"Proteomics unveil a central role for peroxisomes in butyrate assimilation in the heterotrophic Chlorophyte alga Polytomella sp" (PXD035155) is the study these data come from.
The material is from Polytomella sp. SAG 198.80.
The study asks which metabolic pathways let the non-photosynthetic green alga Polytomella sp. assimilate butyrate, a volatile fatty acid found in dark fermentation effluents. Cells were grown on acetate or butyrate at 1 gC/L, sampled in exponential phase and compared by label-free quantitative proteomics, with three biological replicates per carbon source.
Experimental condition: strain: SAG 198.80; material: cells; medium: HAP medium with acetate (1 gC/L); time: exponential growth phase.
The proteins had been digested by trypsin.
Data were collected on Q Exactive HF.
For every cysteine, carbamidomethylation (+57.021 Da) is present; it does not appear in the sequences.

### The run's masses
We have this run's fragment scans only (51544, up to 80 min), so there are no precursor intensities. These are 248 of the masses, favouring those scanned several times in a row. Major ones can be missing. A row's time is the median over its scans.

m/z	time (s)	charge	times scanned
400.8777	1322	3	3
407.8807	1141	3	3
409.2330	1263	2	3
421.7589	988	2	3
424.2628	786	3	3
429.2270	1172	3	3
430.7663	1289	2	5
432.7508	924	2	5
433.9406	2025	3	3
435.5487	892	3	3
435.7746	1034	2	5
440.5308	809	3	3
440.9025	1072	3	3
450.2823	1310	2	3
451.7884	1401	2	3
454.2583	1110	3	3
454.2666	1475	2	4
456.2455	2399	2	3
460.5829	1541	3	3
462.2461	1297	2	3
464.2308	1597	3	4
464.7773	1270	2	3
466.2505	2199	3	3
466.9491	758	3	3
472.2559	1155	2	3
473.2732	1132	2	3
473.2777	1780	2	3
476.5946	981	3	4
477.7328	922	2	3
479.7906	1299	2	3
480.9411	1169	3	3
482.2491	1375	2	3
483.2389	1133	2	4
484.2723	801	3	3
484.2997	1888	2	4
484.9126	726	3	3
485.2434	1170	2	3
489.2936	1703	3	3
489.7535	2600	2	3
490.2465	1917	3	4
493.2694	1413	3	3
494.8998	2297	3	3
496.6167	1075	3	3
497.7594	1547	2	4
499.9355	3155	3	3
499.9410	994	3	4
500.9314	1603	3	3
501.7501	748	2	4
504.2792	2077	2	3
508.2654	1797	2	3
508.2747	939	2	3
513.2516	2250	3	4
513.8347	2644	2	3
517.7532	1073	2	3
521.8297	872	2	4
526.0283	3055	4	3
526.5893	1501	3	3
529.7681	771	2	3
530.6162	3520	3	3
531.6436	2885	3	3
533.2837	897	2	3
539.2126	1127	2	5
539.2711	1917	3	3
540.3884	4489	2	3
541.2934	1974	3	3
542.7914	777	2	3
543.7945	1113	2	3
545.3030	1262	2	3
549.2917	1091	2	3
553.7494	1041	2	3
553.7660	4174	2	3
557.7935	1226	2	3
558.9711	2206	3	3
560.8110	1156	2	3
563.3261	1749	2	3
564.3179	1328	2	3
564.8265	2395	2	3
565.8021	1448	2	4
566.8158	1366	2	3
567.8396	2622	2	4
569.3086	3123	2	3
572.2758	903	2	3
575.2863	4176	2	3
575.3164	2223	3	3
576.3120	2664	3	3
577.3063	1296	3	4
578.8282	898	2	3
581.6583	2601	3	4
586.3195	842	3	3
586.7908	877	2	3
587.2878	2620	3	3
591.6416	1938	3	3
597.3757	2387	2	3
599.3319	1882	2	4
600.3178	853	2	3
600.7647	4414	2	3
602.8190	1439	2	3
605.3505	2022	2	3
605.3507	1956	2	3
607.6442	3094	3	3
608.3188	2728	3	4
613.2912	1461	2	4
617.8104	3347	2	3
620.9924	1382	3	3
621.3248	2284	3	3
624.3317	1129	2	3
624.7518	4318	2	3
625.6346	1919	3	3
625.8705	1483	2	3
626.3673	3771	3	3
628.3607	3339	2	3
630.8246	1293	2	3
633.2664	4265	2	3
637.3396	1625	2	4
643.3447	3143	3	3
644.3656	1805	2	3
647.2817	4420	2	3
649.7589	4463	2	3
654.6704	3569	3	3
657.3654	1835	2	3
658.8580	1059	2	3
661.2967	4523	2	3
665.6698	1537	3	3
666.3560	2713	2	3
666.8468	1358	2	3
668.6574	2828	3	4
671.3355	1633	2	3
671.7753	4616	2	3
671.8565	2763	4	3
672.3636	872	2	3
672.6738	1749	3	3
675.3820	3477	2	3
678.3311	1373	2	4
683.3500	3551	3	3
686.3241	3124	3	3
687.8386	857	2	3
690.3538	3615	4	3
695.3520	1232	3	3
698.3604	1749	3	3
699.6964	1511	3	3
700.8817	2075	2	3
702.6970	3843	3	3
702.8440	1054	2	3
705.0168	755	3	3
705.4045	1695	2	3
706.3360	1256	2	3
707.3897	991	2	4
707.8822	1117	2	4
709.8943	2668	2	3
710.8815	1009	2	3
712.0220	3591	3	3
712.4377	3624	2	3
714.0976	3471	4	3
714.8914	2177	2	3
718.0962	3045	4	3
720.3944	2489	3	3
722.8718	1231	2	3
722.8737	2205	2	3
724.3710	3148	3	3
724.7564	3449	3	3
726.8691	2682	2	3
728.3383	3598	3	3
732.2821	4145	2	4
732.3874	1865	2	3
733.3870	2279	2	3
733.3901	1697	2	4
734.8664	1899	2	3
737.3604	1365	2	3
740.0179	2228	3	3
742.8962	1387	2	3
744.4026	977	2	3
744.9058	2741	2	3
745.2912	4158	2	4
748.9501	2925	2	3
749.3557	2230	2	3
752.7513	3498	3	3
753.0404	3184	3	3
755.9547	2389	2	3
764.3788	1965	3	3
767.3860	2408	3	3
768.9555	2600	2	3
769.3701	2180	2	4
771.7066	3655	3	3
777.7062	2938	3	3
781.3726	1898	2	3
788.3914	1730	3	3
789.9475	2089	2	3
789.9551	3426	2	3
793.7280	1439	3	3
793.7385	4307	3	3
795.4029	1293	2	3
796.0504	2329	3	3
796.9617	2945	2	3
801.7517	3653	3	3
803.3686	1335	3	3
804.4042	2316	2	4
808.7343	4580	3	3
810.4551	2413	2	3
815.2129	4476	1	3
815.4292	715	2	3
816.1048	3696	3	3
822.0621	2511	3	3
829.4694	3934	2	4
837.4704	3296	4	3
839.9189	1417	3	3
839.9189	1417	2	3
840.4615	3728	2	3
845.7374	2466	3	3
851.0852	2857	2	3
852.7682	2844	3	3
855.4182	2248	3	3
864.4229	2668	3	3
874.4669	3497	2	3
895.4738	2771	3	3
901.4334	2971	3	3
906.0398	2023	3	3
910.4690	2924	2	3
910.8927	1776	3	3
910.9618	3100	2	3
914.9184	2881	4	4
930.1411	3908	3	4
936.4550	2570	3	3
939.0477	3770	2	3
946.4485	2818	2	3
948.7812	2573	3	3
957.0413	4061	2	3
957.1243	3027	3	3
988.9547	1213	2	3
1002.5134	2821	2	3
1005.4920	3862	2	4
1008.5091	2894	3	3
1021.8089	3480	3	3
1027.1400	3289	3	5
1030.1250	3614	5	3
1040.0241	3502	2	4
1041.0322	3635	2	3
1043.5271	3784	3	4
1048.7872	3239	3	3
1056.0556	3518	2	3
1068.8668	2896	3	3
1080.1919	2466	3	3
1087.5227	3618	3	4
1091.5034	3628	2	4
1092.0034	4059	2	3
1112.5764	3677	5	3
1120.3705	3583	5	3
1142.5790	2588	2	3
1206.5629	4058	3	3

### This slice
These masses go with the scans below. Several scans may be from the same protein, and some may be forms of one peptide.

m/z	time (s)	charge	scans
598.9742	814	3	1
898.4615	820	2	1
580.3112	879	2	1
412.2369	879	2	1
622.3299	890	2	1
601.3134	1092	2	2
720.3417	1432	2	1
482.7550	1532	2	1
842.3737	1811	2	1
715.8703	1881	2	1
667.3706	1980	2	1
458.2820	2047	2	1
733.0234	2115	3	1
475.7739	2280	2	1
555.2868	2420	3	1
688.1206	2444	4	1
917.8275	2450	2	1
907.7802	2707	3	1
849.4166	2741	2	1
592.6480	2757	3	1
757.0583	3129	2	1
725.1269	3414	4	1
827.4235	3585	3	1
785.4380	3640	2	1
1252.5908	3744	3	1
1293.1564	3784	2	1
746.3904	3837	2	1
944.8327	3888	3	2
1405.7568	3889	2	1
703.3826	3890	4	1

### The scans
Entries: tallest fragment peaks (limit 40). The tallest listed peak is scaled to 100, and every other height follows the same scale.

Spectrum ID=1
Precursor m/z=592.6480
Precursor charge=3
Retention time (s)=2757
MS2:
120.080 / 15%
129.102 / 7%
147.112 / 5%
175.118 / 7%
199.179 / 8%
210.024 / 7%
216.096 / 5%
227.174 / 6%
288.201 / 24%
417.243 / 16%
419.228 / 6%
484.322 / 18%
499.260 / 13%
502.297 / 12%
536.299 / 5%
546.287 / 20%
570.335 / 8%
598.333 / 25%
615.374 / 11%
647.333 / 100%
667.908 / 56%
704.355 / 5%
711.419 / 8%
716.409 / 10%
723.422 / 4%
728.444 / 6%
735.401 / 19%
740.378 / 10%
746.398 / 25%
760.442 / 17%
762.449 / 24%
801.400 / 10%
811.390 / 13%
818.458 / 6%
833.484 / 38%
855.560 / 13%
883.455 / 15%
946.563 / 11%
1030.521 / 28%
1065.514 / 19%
Assignments: none made
Potential peptides: unidentified

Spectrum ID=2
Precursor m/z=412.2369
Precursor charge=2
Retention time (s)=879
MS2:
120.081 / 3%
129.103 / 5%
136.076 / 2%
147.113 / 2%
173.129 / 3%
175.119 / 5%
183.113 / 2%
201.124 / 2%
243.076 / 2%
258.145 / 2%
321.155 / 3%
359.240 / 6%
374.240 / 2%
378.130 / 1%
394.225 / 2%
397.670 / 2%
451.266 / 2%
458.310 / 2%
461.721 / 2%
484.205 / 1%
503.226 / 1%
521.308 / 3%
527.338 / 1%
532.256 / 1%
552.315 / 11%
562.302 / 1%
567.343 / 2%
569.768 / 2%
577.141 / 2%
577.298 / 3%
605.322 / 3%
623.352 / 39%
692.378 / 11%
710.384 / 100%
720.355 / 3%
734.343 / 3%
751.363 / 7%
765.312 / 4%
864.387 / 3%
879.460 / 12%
Assignments:
175.119	y1 +R
451.266	y3 +LY
552.315	y4 +T
623.352	y5 +A
710.384	y6 +S
201.124	b2 +IS
321.155	y2-NH3
692.378	y6-H2O
183.113	b2-H2O
173.129	a2
136.076	Y immonium
Potential peptides:
#1 ISATLYR, secure

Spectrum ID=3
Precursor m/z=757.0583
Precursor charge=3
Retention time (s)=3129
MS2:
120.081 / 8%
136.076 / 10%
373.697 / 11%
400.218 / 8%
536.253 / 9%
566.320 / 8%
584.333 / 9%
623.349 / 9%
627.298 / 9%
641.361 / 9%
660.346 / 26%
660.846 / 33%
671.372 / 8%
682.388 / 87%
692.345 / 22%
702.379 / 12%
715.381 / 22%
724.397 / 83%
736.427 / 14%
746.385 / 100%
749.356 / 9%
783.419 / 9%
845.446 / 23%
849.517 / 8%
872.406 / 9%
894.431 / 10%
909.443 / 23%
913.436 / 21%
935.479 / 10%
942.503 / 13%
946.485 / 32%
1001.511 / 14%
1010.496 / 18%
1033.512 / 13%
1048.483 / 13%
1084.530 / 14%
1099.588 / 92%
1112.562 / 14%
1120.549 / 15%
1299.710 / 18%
Assignments:
536.253	y4
746.385	y6 +PL
373.697	y6(2+)
909.443	y7 +Y
1010.496	y8 +T
935.479	y17(2+)
400.218	b5
584.333	b7 +IA
641.361	b8 +G
682.388	y6-CH4SO
845.446	y7-CH4SO
749.356	y13-H2O(2+)
566.320	b7-H2O
623.349	b8-H2O
736.427	b9-H2O
849.517	b10-H2O
136.076	Y immonium
Potential peptides:
#1 LGTGAIAGIIAM[Oxidation]SSTYPLDM[Oxidation]VR, probable

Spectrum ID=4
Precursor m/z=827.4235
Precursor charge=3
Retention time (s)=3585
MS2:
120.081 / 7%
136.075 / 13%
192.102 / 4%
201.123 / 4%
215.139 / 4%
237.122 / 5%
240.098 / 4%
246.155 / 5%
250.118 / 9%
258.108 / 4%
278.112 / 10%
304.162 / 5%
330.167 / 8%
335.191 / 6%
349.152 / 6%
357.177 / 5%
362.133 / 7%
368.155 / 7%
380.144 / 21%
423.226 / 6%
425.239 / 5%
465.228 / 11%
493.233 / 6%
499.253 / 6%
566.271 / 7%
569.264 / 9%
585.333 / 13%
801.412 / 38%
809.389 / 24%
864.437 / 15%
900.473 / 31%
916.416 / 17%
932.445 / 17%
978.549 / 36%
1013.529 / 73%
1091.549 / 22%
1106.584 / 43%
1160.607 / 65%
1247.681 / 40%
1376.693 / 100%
Assignments:
335.191	y3 +TSK
585.333	y5 +HL
801.412	y7 +SE
900.473	y8 +V
1247.681	y11 +SFI
1376.693	y12 +E
380.144	b3 +YTD
493.233	b4 +L
864.437	y15-H2O(2+)
362.133	b3-H2O
237.122	a2
215.139	int LT
240.098	int EQ-H2O
258.108	int EQ
330.167	int TDL
120.081	F immonium
136.075	Y immonium
Potential peptides:
#1 YTDLIEQQLESFIVSEHLTSK, probable

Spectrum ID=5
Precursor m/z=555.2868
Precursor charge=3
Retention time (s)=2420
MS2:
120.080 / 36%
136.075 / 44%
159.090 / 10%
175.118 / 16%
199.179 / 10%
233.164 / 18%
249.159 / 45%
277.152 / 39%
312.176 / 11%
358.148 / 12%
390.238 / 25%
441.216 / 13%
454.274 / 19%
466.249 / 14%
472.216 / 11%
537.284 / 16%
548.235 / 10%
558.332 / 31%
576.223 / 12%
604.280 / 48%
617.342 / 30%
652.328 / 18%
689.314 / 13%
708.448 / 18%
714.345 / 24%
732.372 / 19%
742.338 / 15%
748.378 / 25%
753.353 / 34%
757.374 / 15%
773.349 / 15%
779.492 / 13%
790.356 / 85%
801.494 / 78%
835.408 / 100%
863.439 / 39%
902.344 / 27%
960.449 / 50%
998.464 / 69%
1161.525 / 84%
Assignments:
454.274	y4
617.342	y5 +Y
748.378	y6 +M
835.408	y7 +S
998.464	y8 +Y
1161.525	y9 +Y
277.152	b2 +IY
390.238	b3 +I
249.159	a2
358.148	int YGH
136.075	Y immonium
Potential peptides:
#1 IYIIYYSMYGHIK, secure

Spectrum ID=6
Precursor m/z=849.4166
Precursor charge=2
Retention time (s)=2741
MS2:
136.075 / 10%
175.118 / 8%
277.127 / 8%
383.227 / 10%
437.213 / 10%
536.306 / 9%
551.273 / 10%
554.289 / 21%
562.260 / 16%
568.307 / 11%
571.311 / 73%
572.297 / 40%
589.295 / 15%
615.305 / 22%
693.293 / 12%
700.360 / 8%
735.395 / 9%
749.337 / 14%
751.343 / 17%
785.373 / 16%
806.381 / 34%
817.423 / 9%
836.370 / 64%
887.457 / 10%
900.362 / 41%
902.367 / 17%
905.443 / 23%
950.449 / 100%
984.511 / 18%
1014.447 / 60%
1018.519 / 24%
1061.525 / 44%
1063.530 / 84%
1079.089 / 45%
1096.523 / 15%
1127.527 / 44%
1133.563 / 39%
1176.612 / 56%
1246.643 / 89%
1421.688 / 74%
Assignments:
175.118	y1 +R
562.260	y5
693.293	y6 +M
806.381	y7 +L
905.443	y8 +V
1018.519	y9 +L
1133.563	y10 +D
1246.643	y11 +L
887.457	y8-H2O
615.305	y11-NH3(2+)
136.075	Y immonium
Potential peptides:
#1 TGYELDLVLMGQSDR with an M+1 precursor, secure

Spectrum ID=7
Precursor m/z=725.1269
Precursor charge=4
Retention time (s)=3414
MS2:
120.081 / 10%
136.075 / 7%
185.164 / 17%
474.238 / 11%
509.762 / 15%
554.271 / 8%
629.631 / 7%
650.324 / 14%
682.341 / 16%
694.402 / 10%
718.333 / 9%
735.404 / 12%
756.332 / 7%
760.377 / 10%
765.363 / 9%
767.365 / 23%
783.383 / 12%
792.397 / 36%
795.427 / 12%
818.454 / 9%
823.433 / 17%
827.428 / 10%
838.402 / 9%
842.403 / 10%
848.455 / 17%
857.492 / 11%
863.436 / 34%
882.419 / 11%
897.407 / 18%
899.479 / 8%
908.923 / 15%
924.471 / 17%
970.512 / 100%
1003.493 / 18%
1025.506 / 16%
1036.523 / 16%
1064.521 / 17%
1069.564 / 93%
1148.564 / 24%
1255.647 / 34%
Assignments:
694.402	y5
823.433	y6 +E
970.512	y7 +F
1069.564	y8 +V
1255.647	y9 +W
767.365	y11(2+) +DY
795.427	b8
650.324	b7-NH3
185.164	a2
120.081	F immonium
136.075	Y immonium
Potential peptides:
#1 LVAGDPNKVLEVEDYWVFERPFFK, probable

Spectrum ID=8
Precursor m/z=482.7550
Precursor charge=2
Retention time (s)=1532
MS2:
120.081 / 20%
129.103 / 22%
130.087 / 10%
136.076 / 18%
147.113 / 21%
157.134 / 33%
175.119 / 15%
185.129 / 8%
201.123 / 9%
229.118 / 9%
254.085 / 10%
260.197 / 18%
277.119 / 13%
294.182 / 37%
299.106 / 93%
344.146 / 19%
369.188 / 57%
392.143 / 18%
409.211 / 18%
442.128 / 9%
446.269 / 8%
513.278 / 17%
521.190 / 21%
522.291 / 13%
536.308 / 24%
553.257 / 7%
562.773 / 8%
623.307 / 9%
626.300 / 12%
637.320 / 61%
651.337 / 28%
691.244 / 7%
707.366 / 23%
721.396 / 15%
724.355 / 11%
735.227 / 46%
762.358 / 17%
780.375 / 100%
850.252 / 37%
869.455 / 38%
Assignments:
147.113	y1 +K
260.197	y2 +L
536.308	y4 +FE
651.337	y5 +D
780.375	y6 +E
185.129	b2 +AI
129.103	y1-H2O
130.087	y1-NH3
157.134	a2
392.143	int EDF
521.190	int EDFE
120.081	F immonium
Potential peptides:
#1 AIEDFELK, secure

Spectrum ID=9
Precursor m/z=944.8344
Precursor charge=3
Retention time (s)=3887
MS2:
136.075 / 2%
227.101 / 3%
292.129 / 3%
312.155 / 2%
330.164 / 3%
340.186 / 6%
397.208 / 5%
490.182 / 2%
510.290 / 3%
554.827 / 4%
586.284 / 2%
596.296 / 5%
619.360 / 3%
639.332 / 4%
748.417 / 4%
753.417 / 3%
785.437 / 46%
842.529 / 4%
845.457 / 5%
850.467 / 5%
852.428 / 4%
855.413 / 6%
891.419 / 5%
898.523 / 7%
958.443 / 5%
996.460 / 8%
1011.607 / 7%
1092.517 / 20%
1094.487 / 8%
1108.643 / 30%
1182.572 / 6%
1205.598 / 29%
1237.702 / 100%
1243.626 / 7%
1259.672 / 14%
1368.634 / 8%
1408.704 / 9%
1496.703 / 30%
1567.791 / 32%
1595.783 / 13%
Assignments:
785.437	y7
898.523	y8 +L
1011.607	y9 +I
1237.702	y11 +PE
619.360	y11(2+)
1092.517	b11
1205.598	b12 +I
1496.703	b14 +YQ
1595.783	b15 +V
1567.791	a15
227.101	int PE
292.129	int YQ
312.155	int IES-H2O
330.164	int IES
340.186	int PEI
397.208	int PAEV
510.290	int PAEVL
639.332	int PAEVLE
136.075	Y immonium
Potential peptides:
#1 GIESVEGVEAVIYQVPEILPAEVLEK and a sodium ion in place of a proton (+21.982 Da), position not fixed by the fragments, uncertain

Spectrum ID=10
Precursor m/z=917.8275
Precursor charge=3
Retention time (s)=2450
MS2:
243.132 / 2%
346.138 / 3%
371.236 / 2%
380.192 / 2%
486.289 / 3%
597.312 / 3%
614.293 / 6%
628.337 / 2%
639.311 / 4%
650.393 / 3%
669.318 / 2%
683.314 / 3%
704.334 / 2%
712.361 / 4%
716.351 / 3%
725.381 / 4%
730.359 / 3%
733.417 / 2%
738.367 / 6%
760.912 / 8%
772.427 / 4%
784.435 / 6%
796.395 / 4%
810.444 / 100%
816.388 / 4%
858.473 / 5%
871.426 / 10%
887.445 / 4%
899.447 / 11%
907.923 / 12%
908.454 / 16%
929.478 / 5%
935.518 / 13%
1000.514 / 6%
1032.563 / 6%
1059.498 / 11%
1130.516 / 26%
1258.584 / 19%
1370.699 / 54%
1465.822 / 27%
Assignments:
486.289	y4
730.359	y6 +DE
858.473	y7 +K
929.478	y8 +A
1000.514	y9 +A
628.337	y12(2+) +AAL
1465.822	y14 +PI
733.417	y14(2+)
380.192	b3 +IHE
614.293	b5 +YA
871.426	b8 +SIG
371.236	y3-H2O
712.361	y6-H2O
810.444	y16-H2O(2+)
683.314	b6-H2O
796.395	b7-H2O
243.132	int LE
Potential peptides:
#1 IHEYASIGLAGATPIAALAAKDEPLEK with an M+2 precursor, probable

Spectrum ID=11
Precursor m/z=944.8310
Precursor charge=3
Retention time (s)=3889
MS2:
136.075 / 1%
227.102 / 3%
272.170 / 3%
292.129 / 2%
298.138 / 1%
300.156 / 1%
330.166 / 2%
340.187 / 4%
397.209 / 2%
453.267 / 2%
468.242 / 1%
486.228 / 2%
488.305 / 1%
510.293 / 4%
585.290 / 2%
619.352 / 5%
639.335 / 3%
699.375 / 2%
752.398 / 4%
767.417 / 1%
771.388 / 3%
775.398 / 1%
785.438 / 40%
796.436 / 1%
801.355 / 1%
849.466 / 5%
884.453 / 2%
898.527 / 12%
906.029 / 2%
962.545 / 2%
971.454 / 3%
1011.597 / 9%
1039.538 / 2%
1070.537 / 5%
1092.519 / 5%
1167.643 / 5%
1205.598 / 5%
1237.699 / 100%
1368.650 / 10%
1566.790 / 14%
Assignments:
488.305	y4
785.438	y7 +PAE
898.527	y8 +L
1011.597	y9 +I
1237.699	y11 +PE
619.352	y11(2+)
300.156	b3 +GIE
771.388	b8
1092.519	b11 +E[Cation:Na]AV
1205.598	b12 +I
1368.650	b13 +Y
767.417	y7-H2O
468.242	b5-H2O
227.102	int PE
292.129	int YQ
298.138	int PAE
330.166	int IES
340.187	int PEI
397.209	int PAEV
453.267	int PEIL
510.293	int PAEVL
639.335	int PAEVLE
136.075	Y immonium
Potential peptides:
#1 GIESVEGVEAVIYQVPEILPAEVLEK, carrying a sodium ion in place of a proton (+21.982 Da) at an undetermined site, uncertain

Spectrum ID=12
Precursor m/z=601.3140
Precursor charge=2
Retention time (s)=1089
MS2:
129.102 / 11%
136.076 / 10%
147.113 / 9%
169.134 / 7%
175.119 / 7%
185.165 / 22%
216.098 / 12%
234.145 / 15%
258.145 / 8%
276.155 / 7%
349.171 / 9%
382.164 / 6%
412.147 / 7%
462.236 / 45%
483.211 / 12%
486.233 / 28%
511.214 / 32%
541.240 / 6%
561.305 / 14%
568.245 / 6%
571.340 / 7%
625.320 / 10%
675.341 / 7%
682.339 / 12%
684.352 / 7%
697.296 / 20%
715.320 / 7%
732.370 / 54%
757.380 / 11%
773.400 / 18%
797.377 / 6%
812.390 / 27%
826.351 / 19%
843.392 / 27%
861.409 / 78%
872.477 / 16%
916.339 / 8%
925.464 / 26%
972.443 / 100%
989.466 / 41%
Assignments:
147.113	y1 +K
276.155	y2 +E
462.236	y3 +W
561.305	y4 +V
675.341	y5 +N
732.370	y6 +G
861.409	y7 +E
989.466	y8 +Q
129.102	y1-H2O
258.145	y2-H2O
843.392	y7-H2O
972.443	y8-NH3
486.233	y8-H2O(2+)
185.165	a2
Potential peptides:
#1 VLQEGNVWEK, secure

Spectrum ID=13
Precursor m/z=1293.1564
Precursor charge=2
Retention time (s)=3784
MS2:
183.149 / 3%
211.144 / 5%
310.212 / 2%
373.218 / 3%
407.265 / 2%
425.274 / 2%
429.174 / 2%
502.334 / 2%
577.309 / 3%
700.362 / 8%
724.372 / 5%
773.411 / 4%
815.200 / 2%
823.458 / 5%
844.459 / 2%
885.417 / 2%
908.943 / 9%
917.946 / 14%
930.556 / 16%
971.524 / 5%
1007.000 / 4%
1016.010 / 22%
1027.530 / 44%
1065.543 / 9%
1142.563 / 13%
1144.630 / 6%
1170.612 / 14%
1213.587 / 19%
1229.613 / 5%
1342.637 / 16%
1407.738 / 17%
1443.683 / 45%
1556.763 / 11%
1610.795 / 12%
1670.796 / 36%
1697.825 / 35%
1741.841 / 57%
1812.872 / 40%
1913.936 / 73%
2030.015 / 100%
Assignments:
373.218	y3 +PTR
577.309	y5 +GF
724.372	y6 +F
823.458	y7 +V
1027.530	y9 +GF
1142.563	y10 +D
1213.587	y11 +A
1342.637	y12 +E
1443.683	y13 +T
1556.763	y14 +L
1670.796	y15 +N
1741.841	y16 +A
1812.872	y17 +A
1913.936	y18 +T
773.411	b7
844.459	b8 +A
429.174	b4-NH3
183.149	int PI-CO
211.144	int PI
425.274	int PIIT
Potential peptides:
#1 ANYPIITAANLTEADGFVFGFPTR, secure

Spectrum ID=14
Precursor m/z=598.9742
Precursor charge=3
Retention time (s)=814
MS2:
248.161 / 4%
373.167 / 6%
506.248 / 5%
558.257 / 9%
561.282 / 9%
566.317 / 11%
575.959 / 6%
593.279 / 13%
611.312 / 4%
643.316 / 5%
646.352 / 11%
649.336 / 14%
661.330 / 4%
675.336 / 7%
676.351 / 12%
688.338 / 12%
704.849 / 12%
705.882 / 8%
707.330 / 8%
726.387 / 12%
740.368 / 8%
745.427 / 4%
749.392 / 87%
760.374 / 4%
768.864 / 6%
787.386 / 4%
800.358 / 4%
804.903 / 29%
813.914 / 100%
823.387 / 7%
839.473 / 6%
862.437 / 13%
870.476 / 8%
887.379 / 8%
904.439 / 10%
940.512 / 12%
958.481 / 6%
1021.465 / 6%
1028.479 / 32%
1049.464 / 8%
Assignments:
688.338	y6
1028.479	y10
649.336	y12(2+) +LR
705.882	y13(2+) +L
749.392	y14(2+) +S
813.914	y15(2+) +E
862.437	y16(2+) +P
760.374	b15(2+)
804.903	y15-H2O(2+)
Potential peptides:
#1 APESLLRPGADSNNPTR, secure

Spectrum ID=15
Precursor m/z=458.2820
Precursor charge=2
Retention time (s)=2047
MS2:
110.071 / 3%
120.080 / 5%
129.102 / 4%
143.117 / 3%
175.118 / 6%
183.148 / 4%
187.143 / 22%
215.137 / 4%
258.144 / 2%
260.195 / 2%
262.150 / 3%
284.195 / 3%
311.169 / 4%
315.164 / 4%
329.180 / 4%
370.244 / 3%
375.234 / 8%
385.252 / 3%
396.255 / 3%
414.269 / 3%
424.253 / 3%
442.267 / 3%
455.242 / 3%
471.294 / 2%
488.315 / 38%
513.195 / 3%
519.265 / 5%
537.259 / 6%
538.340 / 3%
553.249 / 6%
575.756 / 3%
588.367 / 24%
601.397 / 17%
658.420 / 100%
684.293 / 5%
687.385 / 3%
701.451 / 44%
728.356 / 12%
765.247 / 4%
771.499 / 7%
Assignments:
175.118	y1 +R
262.150	y2 +S
375.234	y3 +L
488.315	y4 +L
601.397	y5 +I
658.420	y6 +G
771.499	y7 +L
258.144	b3 +SGL
315.164	b4 +G
471.294	y4-NH3
284.195	int LGI
Potential peptides:
#1 SGLGILLSR, secure

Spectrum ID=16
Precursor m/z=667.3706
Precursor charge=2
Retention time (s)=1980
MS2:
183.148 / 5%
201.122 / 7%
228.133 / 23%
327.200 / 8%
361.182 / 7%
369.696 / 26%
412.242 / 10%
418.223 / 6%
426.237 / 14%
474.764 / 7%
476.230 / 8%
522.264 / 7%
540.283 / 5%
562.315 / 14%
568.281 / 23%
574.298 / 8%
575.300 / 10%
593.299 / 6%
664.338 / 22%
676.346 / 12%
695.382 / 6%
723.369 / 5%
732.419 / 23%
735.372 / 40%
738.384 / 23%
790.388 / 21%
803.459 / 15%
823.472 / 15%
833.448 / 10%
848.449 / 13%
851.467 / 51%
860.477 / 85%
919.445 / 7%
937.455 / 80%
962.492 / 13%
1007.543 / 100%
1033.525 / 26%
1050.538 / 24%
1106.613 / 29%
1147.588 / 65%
Assignments:
562.315	y5
732.419	y7 +GI
803.459	y8 +A
860.477	y9 +G
1007.543	y10 +F
1106.613	y11 +V
228.133	b2 +LN
327.200	b3 +V
361.182	int NVF
Potential peptides:
#1 LNVFGAGITQSVK, secure

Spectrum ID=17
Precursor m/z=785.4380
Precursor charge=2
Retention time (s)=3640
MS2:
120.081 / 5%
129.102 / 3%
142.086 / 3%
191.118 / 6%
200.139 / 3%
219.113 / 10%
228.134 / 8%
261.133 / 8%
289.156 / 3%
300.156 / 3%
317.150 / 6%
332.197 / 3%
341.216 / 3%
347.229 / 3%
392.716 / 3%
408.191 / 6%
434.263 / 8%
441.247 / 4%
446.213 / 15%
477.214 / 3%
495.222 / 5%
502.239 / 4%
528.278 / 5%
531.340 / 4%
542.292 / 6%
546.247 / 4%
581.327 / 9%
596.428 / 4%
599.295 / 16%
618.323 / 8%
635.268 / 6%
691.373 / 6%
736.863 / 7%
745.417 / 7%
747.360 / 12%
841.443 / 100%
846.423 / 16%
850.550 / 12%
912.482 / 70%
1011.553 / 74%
Assignments:
347.229	y3 +SLK
434.263	y4 +S
581.327	y5 +F
841.443	y7 +PY
912.482	y8 +A
1011.553	y9 +V
219.113	b2 +AF
332.197	b3 +L
129.102	y1-H2O
542.292	b5-NH3
191.118	a2
200.139	int LN-CO
228.134	int LN
341.216	int LNI
408.191	int PYF
495.222	int PYFS
120.081	F immonium
Potential peptides:
#1 AFLNIVAPYFSSLK, secure

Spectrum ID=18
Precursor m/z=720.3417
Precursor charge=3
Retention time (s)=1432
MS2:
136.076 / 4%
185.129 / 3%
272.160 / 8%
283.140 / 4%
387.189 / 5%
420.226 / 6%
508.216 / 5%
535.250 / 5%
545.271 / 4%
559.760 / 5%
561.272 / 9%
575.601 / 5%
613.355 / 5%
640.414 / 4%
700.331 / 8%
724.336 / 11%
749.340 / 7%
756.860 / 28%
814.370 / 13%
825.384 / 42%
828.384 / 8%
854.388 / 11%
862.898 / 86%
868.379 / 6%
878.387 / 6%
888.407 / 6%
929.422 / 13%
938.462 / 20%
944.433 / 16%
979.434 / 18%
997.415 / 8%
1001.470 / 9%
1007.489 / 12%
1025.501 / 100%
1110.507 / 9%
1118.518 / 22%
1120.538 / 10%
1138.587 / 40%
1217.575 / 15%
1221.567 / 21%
Assignments:
508.216	y4
561.272	y9(2+)
756.860	y12(2+) +LYD
814.370	y13(2+) +D
862.898	y14(2+) +P
944.433	y15(2+) +Y
272.160	b3 +SAL
854.388	y14-NH3(2+)
136.076	Y immonium
Potential peptides:
#1 SALYPDLYDRTEQVNCSK, probable
Further peaks fit a co-eluting peptide: GGSVISLTYNASNR, charge 2, m/z 719.87; its peaks: y6 724.336, y7 825.384, y8 938.462, y9 1025.501, y10 1138.587

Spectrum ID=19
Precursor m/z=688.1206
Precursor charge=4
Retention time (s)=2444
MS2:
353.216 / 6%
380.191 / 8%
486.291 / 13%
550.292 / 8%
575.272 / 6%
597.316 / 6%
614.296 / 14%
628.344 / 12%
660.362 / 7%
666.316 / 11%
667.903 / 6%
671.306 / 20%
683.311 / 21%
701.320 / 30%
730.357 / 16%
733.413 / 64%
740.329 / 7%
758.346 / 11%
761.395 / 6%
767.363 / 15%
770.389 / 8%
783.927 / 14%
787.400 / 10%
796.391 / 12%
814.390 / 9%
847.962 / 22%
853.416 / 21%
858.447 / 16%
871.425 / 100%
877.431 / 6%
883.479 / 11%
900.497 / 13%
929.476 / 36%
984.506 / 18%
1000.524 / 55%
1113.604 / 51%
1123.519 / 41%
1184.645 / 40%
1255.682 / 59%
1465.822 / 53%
Assignments:
486.291	y4
730.357	y6 +DE
858.447	y7 +K
929.476	y8 +A
1000.524	y9 +A
1113.604	y10 +L
1184.645	y11 +A
1255.682	y12 +A
628.344	y12(2+)
1465.822	y14 +PI
733.413	y14(2+)
783.927	y15(2+) +T
847.962	y17(2+) +GA
883.479	y18(2+) +A
380.191	b3 +IHE
614.296	b5 +YA
701.320	b6 +S
871.425	b8 +IG
984.506	b9 +L
597.316	y5-H2O
683.311	b6-H2O
796.391	b7-H2O
853.416	b8-H2O
353.216	int PIAA
Potential peptides:
#1 IHEYASIGLAGATPIAALAAKDEPLEK, secure

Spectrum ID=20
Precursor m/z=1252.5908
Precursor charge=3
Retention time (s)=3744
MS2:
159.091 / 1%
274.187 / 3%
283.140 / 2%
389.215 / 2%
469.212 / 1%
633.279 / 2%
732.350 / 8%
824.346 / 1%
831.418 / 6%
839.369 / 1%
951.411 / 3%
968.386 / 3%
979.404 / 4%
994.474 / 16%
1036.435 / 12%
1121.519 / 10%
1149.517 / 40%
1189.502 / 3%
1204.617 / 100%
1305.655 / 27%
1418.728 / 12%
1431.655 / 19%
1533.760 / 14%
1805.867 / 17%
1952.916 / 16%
Assignments:
274.187	y2 +VR
389.215	y3 +D
633.279	y5 +ED
732.350	y6 +V
831.418	y7 +V
994.474	y8 +Y
1204.617	y10 +PI
1305.655	y11 +T
1418.728	y12 +L
1533.760	y13 +D
1805.867	y17
979.404	b8
1036.435	b9 +G
1149.517	b10 +L
1431.655	b13 +PGQ
824.346	b7-H2O
283.140	a2
951.411	a8
1121.519	a10
159.091	W immonium
Potential peptides:
#1 YFETETAHGLPGQWWFGGGTDLTPIYVVEDDVR, probable

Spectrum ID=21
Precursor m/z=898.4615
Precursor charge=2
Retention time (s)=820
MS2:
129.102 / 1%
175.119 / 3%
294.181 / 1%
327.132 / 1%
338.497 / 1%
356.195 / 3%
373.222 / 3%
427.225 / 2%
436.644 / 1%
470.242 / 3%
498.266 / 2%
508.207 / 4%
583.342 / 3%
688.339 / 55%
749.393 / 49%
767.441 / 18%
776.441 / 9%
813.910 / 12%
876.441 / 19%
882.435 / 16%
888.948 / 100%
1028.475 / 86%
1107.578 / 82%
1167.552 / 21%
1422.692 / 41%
Assignments:
175.119	y1 +R
373.222	y3 +PT
688.339	y6 +SNN
1028.475	y10
749.393	y14(2+)
813.910	y15(2+) +E
767.441	b7
1107.578	b11
1422.692	b14 +SNN
356.195	y3-NH3
470.242	y4-NH3
1167.552	y11-NH3
888.948	p-H2O(2+)
Potential peptides:
#1 APESLLRPGADSNNPTR with an M+1 precursor, probable

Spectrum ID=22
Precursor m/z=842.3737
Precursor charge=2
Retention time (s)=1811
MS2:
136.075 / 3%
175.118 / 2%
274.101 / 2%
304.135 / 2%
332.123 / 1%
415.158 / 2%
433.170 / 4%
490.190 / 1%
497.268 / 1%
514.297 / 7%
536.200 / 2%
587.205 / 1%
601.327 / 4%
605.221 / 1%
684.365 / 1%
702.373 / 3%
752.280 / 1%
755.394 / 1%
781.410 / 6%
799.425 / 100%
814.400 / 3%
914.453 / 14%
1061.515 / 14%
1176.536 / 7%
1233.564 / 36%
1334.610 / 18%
Assignments:
175.118	y1 +R
514.297	y4 +PLE
601.327	y5 +S
702.373	y6 +T
799.425	y7 +P
914.453	y8 +D
1061.515	y9 +F
1176.536	y10 +D
1233.564	y11 +G
1334.610	y12 +T
497.268	y4-NH3
684.365	y6-H2O
781.410	y7-H2O
332.123	b3-H2O
433.170	b4-H2O
490.190	b5-H2O
605.221	b6-H2O
752.280	b7-H2O
274.101	int TGD
136.075	Y immonium
Potential peptides:
#1 EGYTGDFDPTSPLER, secure

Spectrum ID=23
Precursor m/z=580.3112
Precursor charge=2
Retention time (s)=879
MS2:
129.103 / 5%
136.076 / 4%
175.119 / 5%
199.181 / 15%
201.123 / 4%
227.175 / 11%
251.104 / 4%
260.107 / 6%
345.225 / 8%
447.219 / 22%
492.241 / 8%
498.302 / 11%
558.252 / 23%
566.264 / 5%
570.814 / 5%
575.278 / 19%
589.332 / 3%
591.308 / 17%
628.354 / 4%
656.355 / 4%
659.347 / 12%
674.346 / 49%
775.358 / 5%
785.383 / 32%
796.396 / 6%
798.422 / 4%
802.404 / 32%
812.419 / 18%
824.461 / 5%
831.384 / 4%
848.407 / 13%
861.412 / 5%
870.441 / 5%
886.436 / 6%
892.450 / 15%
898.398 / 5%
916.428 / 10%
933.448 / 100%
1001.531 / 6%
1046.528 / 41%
Assignments:
447.219	y4
575.278	y5 +Q
674.346	y6 +V
802.404	y7 +Q
933.448	y8 +M
1046.528	y9 +L
227.175	b2 +IL
129.103	y1-H2O
558.252	y5-NH3
785.383	y7-NH3
199.181	a2
260.107	int MQ
Potential peptides:
#1 ILMQVQGNEK, secure

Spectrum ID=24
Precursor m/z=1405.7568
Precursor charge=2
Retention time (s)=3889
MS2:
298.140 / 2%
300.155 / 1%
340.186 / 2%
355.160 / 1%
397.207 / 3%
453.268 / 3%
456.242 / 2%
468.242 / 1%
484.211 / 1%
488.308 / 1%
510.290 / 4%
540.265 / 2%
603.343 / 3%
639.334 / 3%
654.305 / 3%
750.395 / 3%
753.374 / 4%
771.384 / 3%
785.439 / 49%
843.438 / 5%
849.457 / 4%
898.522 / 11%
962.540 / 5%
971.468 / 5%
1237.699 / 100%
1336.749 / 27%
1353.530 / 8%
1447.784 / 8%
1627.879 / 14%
Assignments:
488.308	y4
785.439	y7 +PAE
898.522	y8 +L
1237.699	y11 +PEI
1336.749	y12 +V
1627.879	y14 +YQ
300.155	b3 +GIE
771.384	b8
971.468	b10 +EA
1447.784	y13-NH3
468.242	b5-H2O
654.305	b7-H2O
753.374	b8-H2O
298.140	int PAE
340.186	int PEI
397.207	int PAEV
453.268	int PEIL
510.290	int PAEVL
639.334	int PAEVLE
Potential peptides:
#1 GIESVEGVEAVIYQVPEILPAEVLEK, probable

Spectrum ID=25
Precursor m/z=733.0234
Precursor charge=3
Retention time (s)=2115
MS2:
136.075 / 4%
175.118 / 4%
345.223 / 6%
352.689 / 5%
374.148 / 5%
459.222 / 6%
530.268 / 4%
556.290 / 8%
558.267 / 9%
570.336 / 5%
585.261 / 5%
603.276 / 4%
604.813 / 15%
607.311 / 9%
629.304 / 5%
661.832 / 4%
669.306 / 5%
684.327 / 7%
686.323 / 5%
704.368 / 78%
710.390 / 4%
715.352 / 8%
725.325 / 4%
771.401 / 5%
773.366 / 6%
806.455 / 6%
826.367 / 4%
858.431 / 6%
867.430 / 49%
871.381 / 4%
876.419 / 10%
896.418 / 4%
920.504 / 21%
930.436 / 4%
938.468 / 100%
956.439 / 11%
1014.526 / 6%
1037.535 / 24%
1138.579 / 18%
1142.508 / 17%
Assignments:
175.118	y1 +R
345.223	y3 +VA
607.311	y5 +FD
704.368	y6 +P
352.689	y6(2+)
867.430	y7 +Y
938.468	y8 +A
1037.535	y9 +V
1138.579	y10 +T
558.267	b6
629.304	b7 +A
686.323	b8 +G
459.222	int PFDV
136.075	Y immonium
Potential peptides:
#1 LGCGAVAGSTGQTVAYPFDVAR, secure

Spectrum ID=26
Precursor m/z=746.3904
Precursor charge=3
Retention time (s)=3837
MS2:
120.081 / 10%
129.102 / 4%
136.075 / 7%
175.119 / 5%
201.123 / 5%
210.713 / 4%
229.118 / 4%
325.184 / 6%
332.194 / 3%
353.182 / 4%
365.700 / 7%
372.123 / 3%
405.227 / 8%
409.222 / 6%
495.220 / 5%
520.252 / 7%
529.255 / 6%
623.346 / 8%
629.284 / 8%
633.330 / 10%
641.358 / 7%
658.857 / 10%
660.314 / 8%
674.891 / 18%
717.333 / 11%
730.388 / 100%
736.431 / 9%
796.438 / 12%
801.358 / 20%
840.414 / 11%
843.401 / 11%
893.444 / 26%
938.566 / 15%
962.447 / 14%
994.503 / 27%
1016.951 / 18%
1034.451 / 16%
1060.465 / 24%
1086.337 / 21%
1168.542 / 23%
Assignments:
175.119	y1 +R
405.227	y3 +MV
520.252	y4 +D
633.330	y5 +L
730.388	y6 +P
365.700	y6(2+)
893.444	y7 +Y
994.503	y8 +T
641.358	b8
938.566	b11 +IIA
623.346	b8-H2O
736.431	b9-H2O
201.123	int LD-CO
229.118	int LD
136.075	Y immonium
Potential peptides:
#1 LGTGAIAGIIAMSSTYPLDMVR, probable

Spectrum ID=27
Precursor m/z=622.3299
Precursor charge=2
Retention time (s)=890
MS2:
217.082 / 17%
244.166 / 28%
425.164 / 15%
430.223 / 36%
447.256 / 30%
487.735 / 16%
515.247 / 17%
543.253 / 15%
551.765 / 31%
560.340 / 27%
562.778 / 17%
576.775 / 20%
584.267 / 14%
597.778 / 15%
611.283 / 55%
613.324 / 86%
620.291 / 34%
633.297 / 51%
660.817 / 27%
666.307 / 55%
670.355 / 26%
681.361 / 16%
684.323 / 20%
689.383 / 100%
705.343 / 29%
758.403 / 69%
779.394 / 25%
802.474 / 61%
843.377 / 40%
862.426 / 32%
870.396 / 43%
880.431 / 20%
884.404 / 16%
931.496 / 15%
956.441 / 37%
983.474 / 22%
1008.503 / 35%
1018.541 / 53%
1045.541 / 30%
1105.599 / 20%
Assignments:
447.256	y4
560.340	y5 +L
689.383	y6 +E
802.474	y7 +I
1018.541	y9 +SE
684.323	b6
425.164	b4-NH3
666.307	b6-H2O
779.394	b7-H2O
880.431	b8-H2O
1008.503	b9-H2O
613.324	p-H2O(2+)
217.082	int SE
Potential peptides:
#1 QPSEIELTQAK, secure

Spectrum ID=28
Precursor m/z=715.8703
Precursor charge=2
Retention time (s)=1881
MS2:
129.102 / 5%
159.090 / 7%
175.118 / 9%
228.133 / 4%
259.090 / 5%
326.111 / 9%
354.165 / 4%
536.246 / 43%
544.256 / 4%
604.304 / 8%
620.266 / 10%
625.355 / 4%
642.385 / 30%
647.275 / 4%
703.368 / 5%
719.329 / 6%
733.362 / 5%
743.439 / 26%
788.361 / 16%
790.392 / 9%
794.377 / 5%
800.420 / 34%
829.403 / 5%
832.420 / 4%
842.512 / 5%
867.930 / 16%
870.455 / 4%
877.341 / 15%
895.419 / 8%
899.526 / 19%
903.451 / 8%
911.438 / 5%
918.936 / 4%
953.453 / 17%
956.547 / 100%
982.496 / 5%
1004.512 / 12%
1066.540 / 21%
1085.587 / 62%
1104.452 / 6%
Assignments:
175.118	y1 +R
642.385	y6
743.439	y7 +T
842.512	y8 +V
899.526	y9 +G
956.547	y10 +G
1085.587	y11 +E
788.361	b8
625.355	y6-NH3
159.090	W immonium
Potential peptides:
#1 SAWEGGVTPGSIIR with an M+1 precursor, secure

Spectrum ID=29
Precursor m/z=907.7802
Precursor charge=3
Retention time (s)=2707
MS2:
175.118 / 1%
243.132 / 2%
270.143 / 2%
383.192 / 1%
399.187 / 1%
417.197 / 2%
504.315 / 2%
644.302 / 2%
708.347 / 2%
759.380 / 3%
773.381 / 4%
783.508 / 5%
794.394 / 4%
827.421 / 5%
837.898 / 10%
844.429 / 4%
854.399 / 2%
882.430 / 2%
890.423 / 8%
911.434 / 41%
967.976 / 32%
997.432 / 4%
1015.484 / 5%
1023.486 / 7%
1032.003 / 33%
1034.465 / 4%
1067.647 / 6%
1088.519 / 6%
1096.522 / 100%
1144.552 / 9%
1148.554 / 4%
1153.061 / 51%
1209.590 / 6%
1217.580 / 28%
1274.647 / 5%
Assignments:
175.118	y1 +R
773.381	y6
1144.552	y9 +EEI
708.347	y11(2+) +RD
794.394	y13(2+) +AT
837.898	y14(2+) +S
911.434	y15(2+) +F
967.976	y16(2+) +I
1032.003	y17(2+) +Q
1096.522	y18(2+) +E
1153.061	y19(2+) +I
1217.580	y20(2+) +E
417.197	b4
1209.590	b21(2+)
1023.486	y17-NH3(2+)
270.143	b3-H2O
399.187	b4-H2O
243.132	int LE
Potential peptides:
#1 SSLEIEQIFSATRDEEIQNVQER, secure

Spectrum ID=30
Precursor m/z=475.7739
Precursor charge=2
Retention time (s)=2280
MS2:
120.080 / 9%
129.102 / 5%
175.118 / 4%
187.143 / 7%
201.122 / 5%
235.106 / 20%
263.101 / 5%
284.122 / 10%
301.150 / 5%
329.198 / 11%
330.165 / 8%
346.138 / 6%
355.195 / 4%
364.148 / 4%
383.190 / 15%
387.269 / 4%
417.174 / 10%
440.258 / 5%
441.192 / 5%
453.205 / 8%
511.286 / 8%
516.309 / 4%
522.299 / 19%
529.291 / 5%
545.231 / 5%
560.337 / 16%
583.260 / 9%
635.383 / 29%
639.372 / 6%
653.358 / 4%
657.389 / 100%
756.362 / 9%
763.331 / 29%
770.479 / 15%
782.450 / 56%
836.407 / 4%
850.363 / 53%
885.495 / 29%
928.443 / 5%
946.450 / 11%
Assignments:
175.118	y1 +R
522.299	y4 +TVF
635.383	y5 +I
782.450	y6 +F
440.258	y7(2+) +P
120.080	F immonium
Potential peptides:
#1 APFITVFR, secure

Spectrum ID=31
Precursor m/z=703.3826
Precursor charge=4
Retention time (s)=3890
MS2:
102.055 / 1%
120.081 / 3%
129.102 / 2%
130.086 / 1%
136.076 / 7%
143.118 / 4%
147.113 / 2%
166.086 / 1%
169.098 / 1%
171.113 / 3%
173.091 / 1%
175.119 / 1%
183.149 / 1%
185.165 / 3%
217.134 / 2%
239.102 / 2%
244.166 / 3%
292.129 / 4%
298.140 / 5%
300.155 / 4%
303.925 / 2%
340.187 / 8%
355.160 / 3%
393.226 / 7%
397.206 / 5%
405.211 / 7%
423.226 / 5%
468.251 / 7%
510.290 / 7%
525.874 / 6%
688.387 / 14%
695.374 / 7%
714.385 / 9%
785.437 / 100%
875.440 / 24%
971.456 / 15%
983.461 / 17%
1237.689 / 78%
Same neutral mass as scan 24, in a different charge state and at about the same time. Shared peaks include scan 24's b3, b10, y7 and y11.
Assignments:
147.113	y1 +K
688.387	y6
785.437	y7 +P
393.226	y7(2+)
1237.689	y11
171.113	b2 +GI
300.155	b3 +E
971.456	b10
129.102	y1-H2O
130.086	y1-NH3
468.251	b5-H2O
143.118	a2
169.098	int PA
292.129	int YQ
298.140	int PAE
340.187	int PEI
397.206	int PAEV
405.211	int IYQ
510.290	int PAEVL
102.055	E immonium
136.076	Y immonium
Potential peptides:
#1 GIESVEGVEAVIYQVPEILPAEVLEK, probable

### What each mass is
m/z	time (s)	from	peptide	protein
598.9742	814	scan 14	APESLLRPGADSNNPTR	coproporphyrinogen oxidase (A6XGX0)
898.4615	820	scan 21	APESLLRPGADSNNPTR with an M+1 precursor	coproporphyrinogen oxidase (A6XGX0)
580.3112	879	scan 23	ILMQVQGNEK	Mitochondrial carrier protein (A0A7S0YN92)
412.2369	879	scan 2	ISATLYR	Large ribosomal subunit protein mL45 (A0A7S0YJB0)
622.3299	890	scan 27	QPSEIELTQAK	NAD(P)H dehydrogenase (quinone) (A0A7S0V6V8)
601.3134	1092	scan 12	VLQEGNVWEK	coproporphyrinogen oxidase (A6XGX0)
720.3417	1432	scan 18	SALYPDLYDRTEQVNCSK	Large ribosomal subunit protein mL45 (A0A7S0YJB0)
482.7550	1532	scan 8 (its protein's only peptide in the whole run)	AIEDFELK	G10 protein (A0A7S0V5F3) (rests on one peptide)
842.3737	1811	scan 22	EGYTGDFDPTSPLER	Large ribosomal subunit protein mL45 (A0A7S0YJB0)
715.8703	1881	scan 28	SAWEGGVTPGSIIR with an M+1 precursor	AB hydrolase-1 domain-containing protein (A0A7S0VE12)
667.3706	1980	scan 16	LNVFGAGITQSVK	Succinate dehydrogenase [ubiquinone] cytochrome b small subunit (A0A7S0UJ94)
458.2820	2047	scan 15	SGLGILLSR	AB hydrolase-1 domain-containing protein (A0A7S0VE12)
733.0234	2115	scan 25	LGCGAVAGSTGQTVAYPFDVAR	Mitochondrial carrier protein (A0A7S0YN92)
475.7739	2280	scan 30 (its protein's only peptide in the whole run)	APFITVFR	Peroxisomal membrane protein (A0A7S0V9X4) (rests on one peptide)
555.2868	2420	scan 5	IYIIYYSMYGHIK	NAD(P)H dehydrogenase (quinone) (A0A7S0V6V8)
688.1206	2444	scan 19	IHEYASIGLAGATPIAALAAKDEPLEK	Succinate dehydrogenase [ubiquinone] cytochrome b small subunit (A0A7S0UJ94)
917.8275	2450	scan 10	IHEYASIGLAGATPIAALAAKDEPLEK with an M+2 precursor	Succinate dehydrogenase [ubiquinone] cytochrome b small subunit (A0A7S0UJ94)
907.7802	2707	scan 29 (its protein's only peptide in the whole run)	SSLEIEQIFSATRDEEIQNVQER	Uncharacterized protein (A0A7S0UMY4) (rests on one peptide)
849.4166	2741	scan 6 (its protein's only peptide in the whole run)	TGYELDLVLMGQSDR with an M+1 precursor	Ubiquinol-cytochrome c chaperone domain-containing protein (A0A7S0VNT8) (rests on one peptide)
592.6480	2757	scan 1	unassigned	-
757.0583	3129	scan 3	LGTGAIAGIIAM[Oxidation]SSTYPLDM[Oxidation]VR	Mitochondrial carrier protein (A0A7S0YN92)
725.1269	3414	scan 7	LVAGDPNKVLEVEDYWVFERPFFK	Large ribosomal subunit protein mL45 (A0A7S0YJB0)
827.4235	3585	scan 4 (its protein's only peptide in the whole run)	YTDLIEQQLESFIVSEHLTSK	Cilia- and flagella-associated protein 36 (A0A7S0VAJ1) (rests on one peptide)
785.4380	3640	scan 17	AFLNIVAPYFSSLK	AB hydrolase-1 domain-containing protein (A0A7S0VE12)
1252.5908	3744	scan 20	YFETETAHGLPGQWWFGGGTDLTPIYVVEDDVR	coproporphyrinogen oxidase (A6XGX0)
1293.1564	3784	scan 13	ANYPIITAANLTEADGFVFGFPTR	NAD(P)H dehydrogenase (quinone) (A0A7S0V6V8)
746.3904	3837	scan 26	LGTGAIAGIIAMSSTYPLDMVR	Mitochondrial carrier protein (A0A7S0YN92)
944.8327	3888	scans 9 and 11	GIESVEGVEAVIYQVPEILPAEVLEK and a sodium ion in place of a proton (+21.982 Da), position not fixed by the fragments (only a guess)	NAD(P)H dehydrogenase (quinone) (A0A7S0V6V8), if the peptide is right
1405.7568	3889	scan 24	GIESVEGVEAVIYQVPEILPAEVLEK	NAD(P)H dehydrogenase (quinone) (A0A7S0V6V8)
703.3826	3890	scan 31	GIESVEGVEAVIYQVPEILPAEVLEK	NAD(P)H dehydrogenase (quinone) (A0A7S0V6V8)

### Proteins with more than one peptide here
- Scans 2, 7, 18 and 22: 4 peptides of Large ribosomal subunit protein mL45 (PPAR00522_LOCUS14007, A0A7S0YJB0, Polytomella parva). These scans cover residues 68-85, 102-116, 123-129 and 247-270 of its 308 residues.
- Scans 3, 23, 25 and 26: 3 peptides of Mitochondrial carrier protein (PPAR00522_LOCUS17416, A0A7S0YN92, Polytomella parva). These scans cover residues 59-68, 137-158 and 237-258 of its 338 residues.
- Scans 5, 13, 24, 27 and 31: 4 peptides of NAD(P)H dehydrogenase (quinone) (PPAR00522_LOCUS15298, A0A7S0V6V8, Polytomella parva). These scans cover residues 5-17, 26-51, 58-81 and 177-187 of its 202 residues. Scans 9 and 11 may belong here too.
- Scans 10, 16 and 19: 2 peptides of Succinate dehydrogenase [ubiquinone] cytochrome b small subunit (PPAR00522_LOCUS734, A0A7S0UJ94, Polytomella parva). These scans cover residues 21-47 and 99-111 of its 120 residues.
- Scans 12, 14, 20 and 21: 3 peptides of coproporphyrinogen oxidase (A6XGX0, Polytomella parva). These scans cover residues 14-30, 73-82 and 144-176 of its 193 residues.
- Scans 15, 17 and 28: 3 peptides of AB hydrolase-1 domain-containing protein (PPAR00522_LOCUS17163, A0A7S0VE12, Polytomella parva). These scans cover residues 182-190, 362-375 and 512-525 of its 631 residues.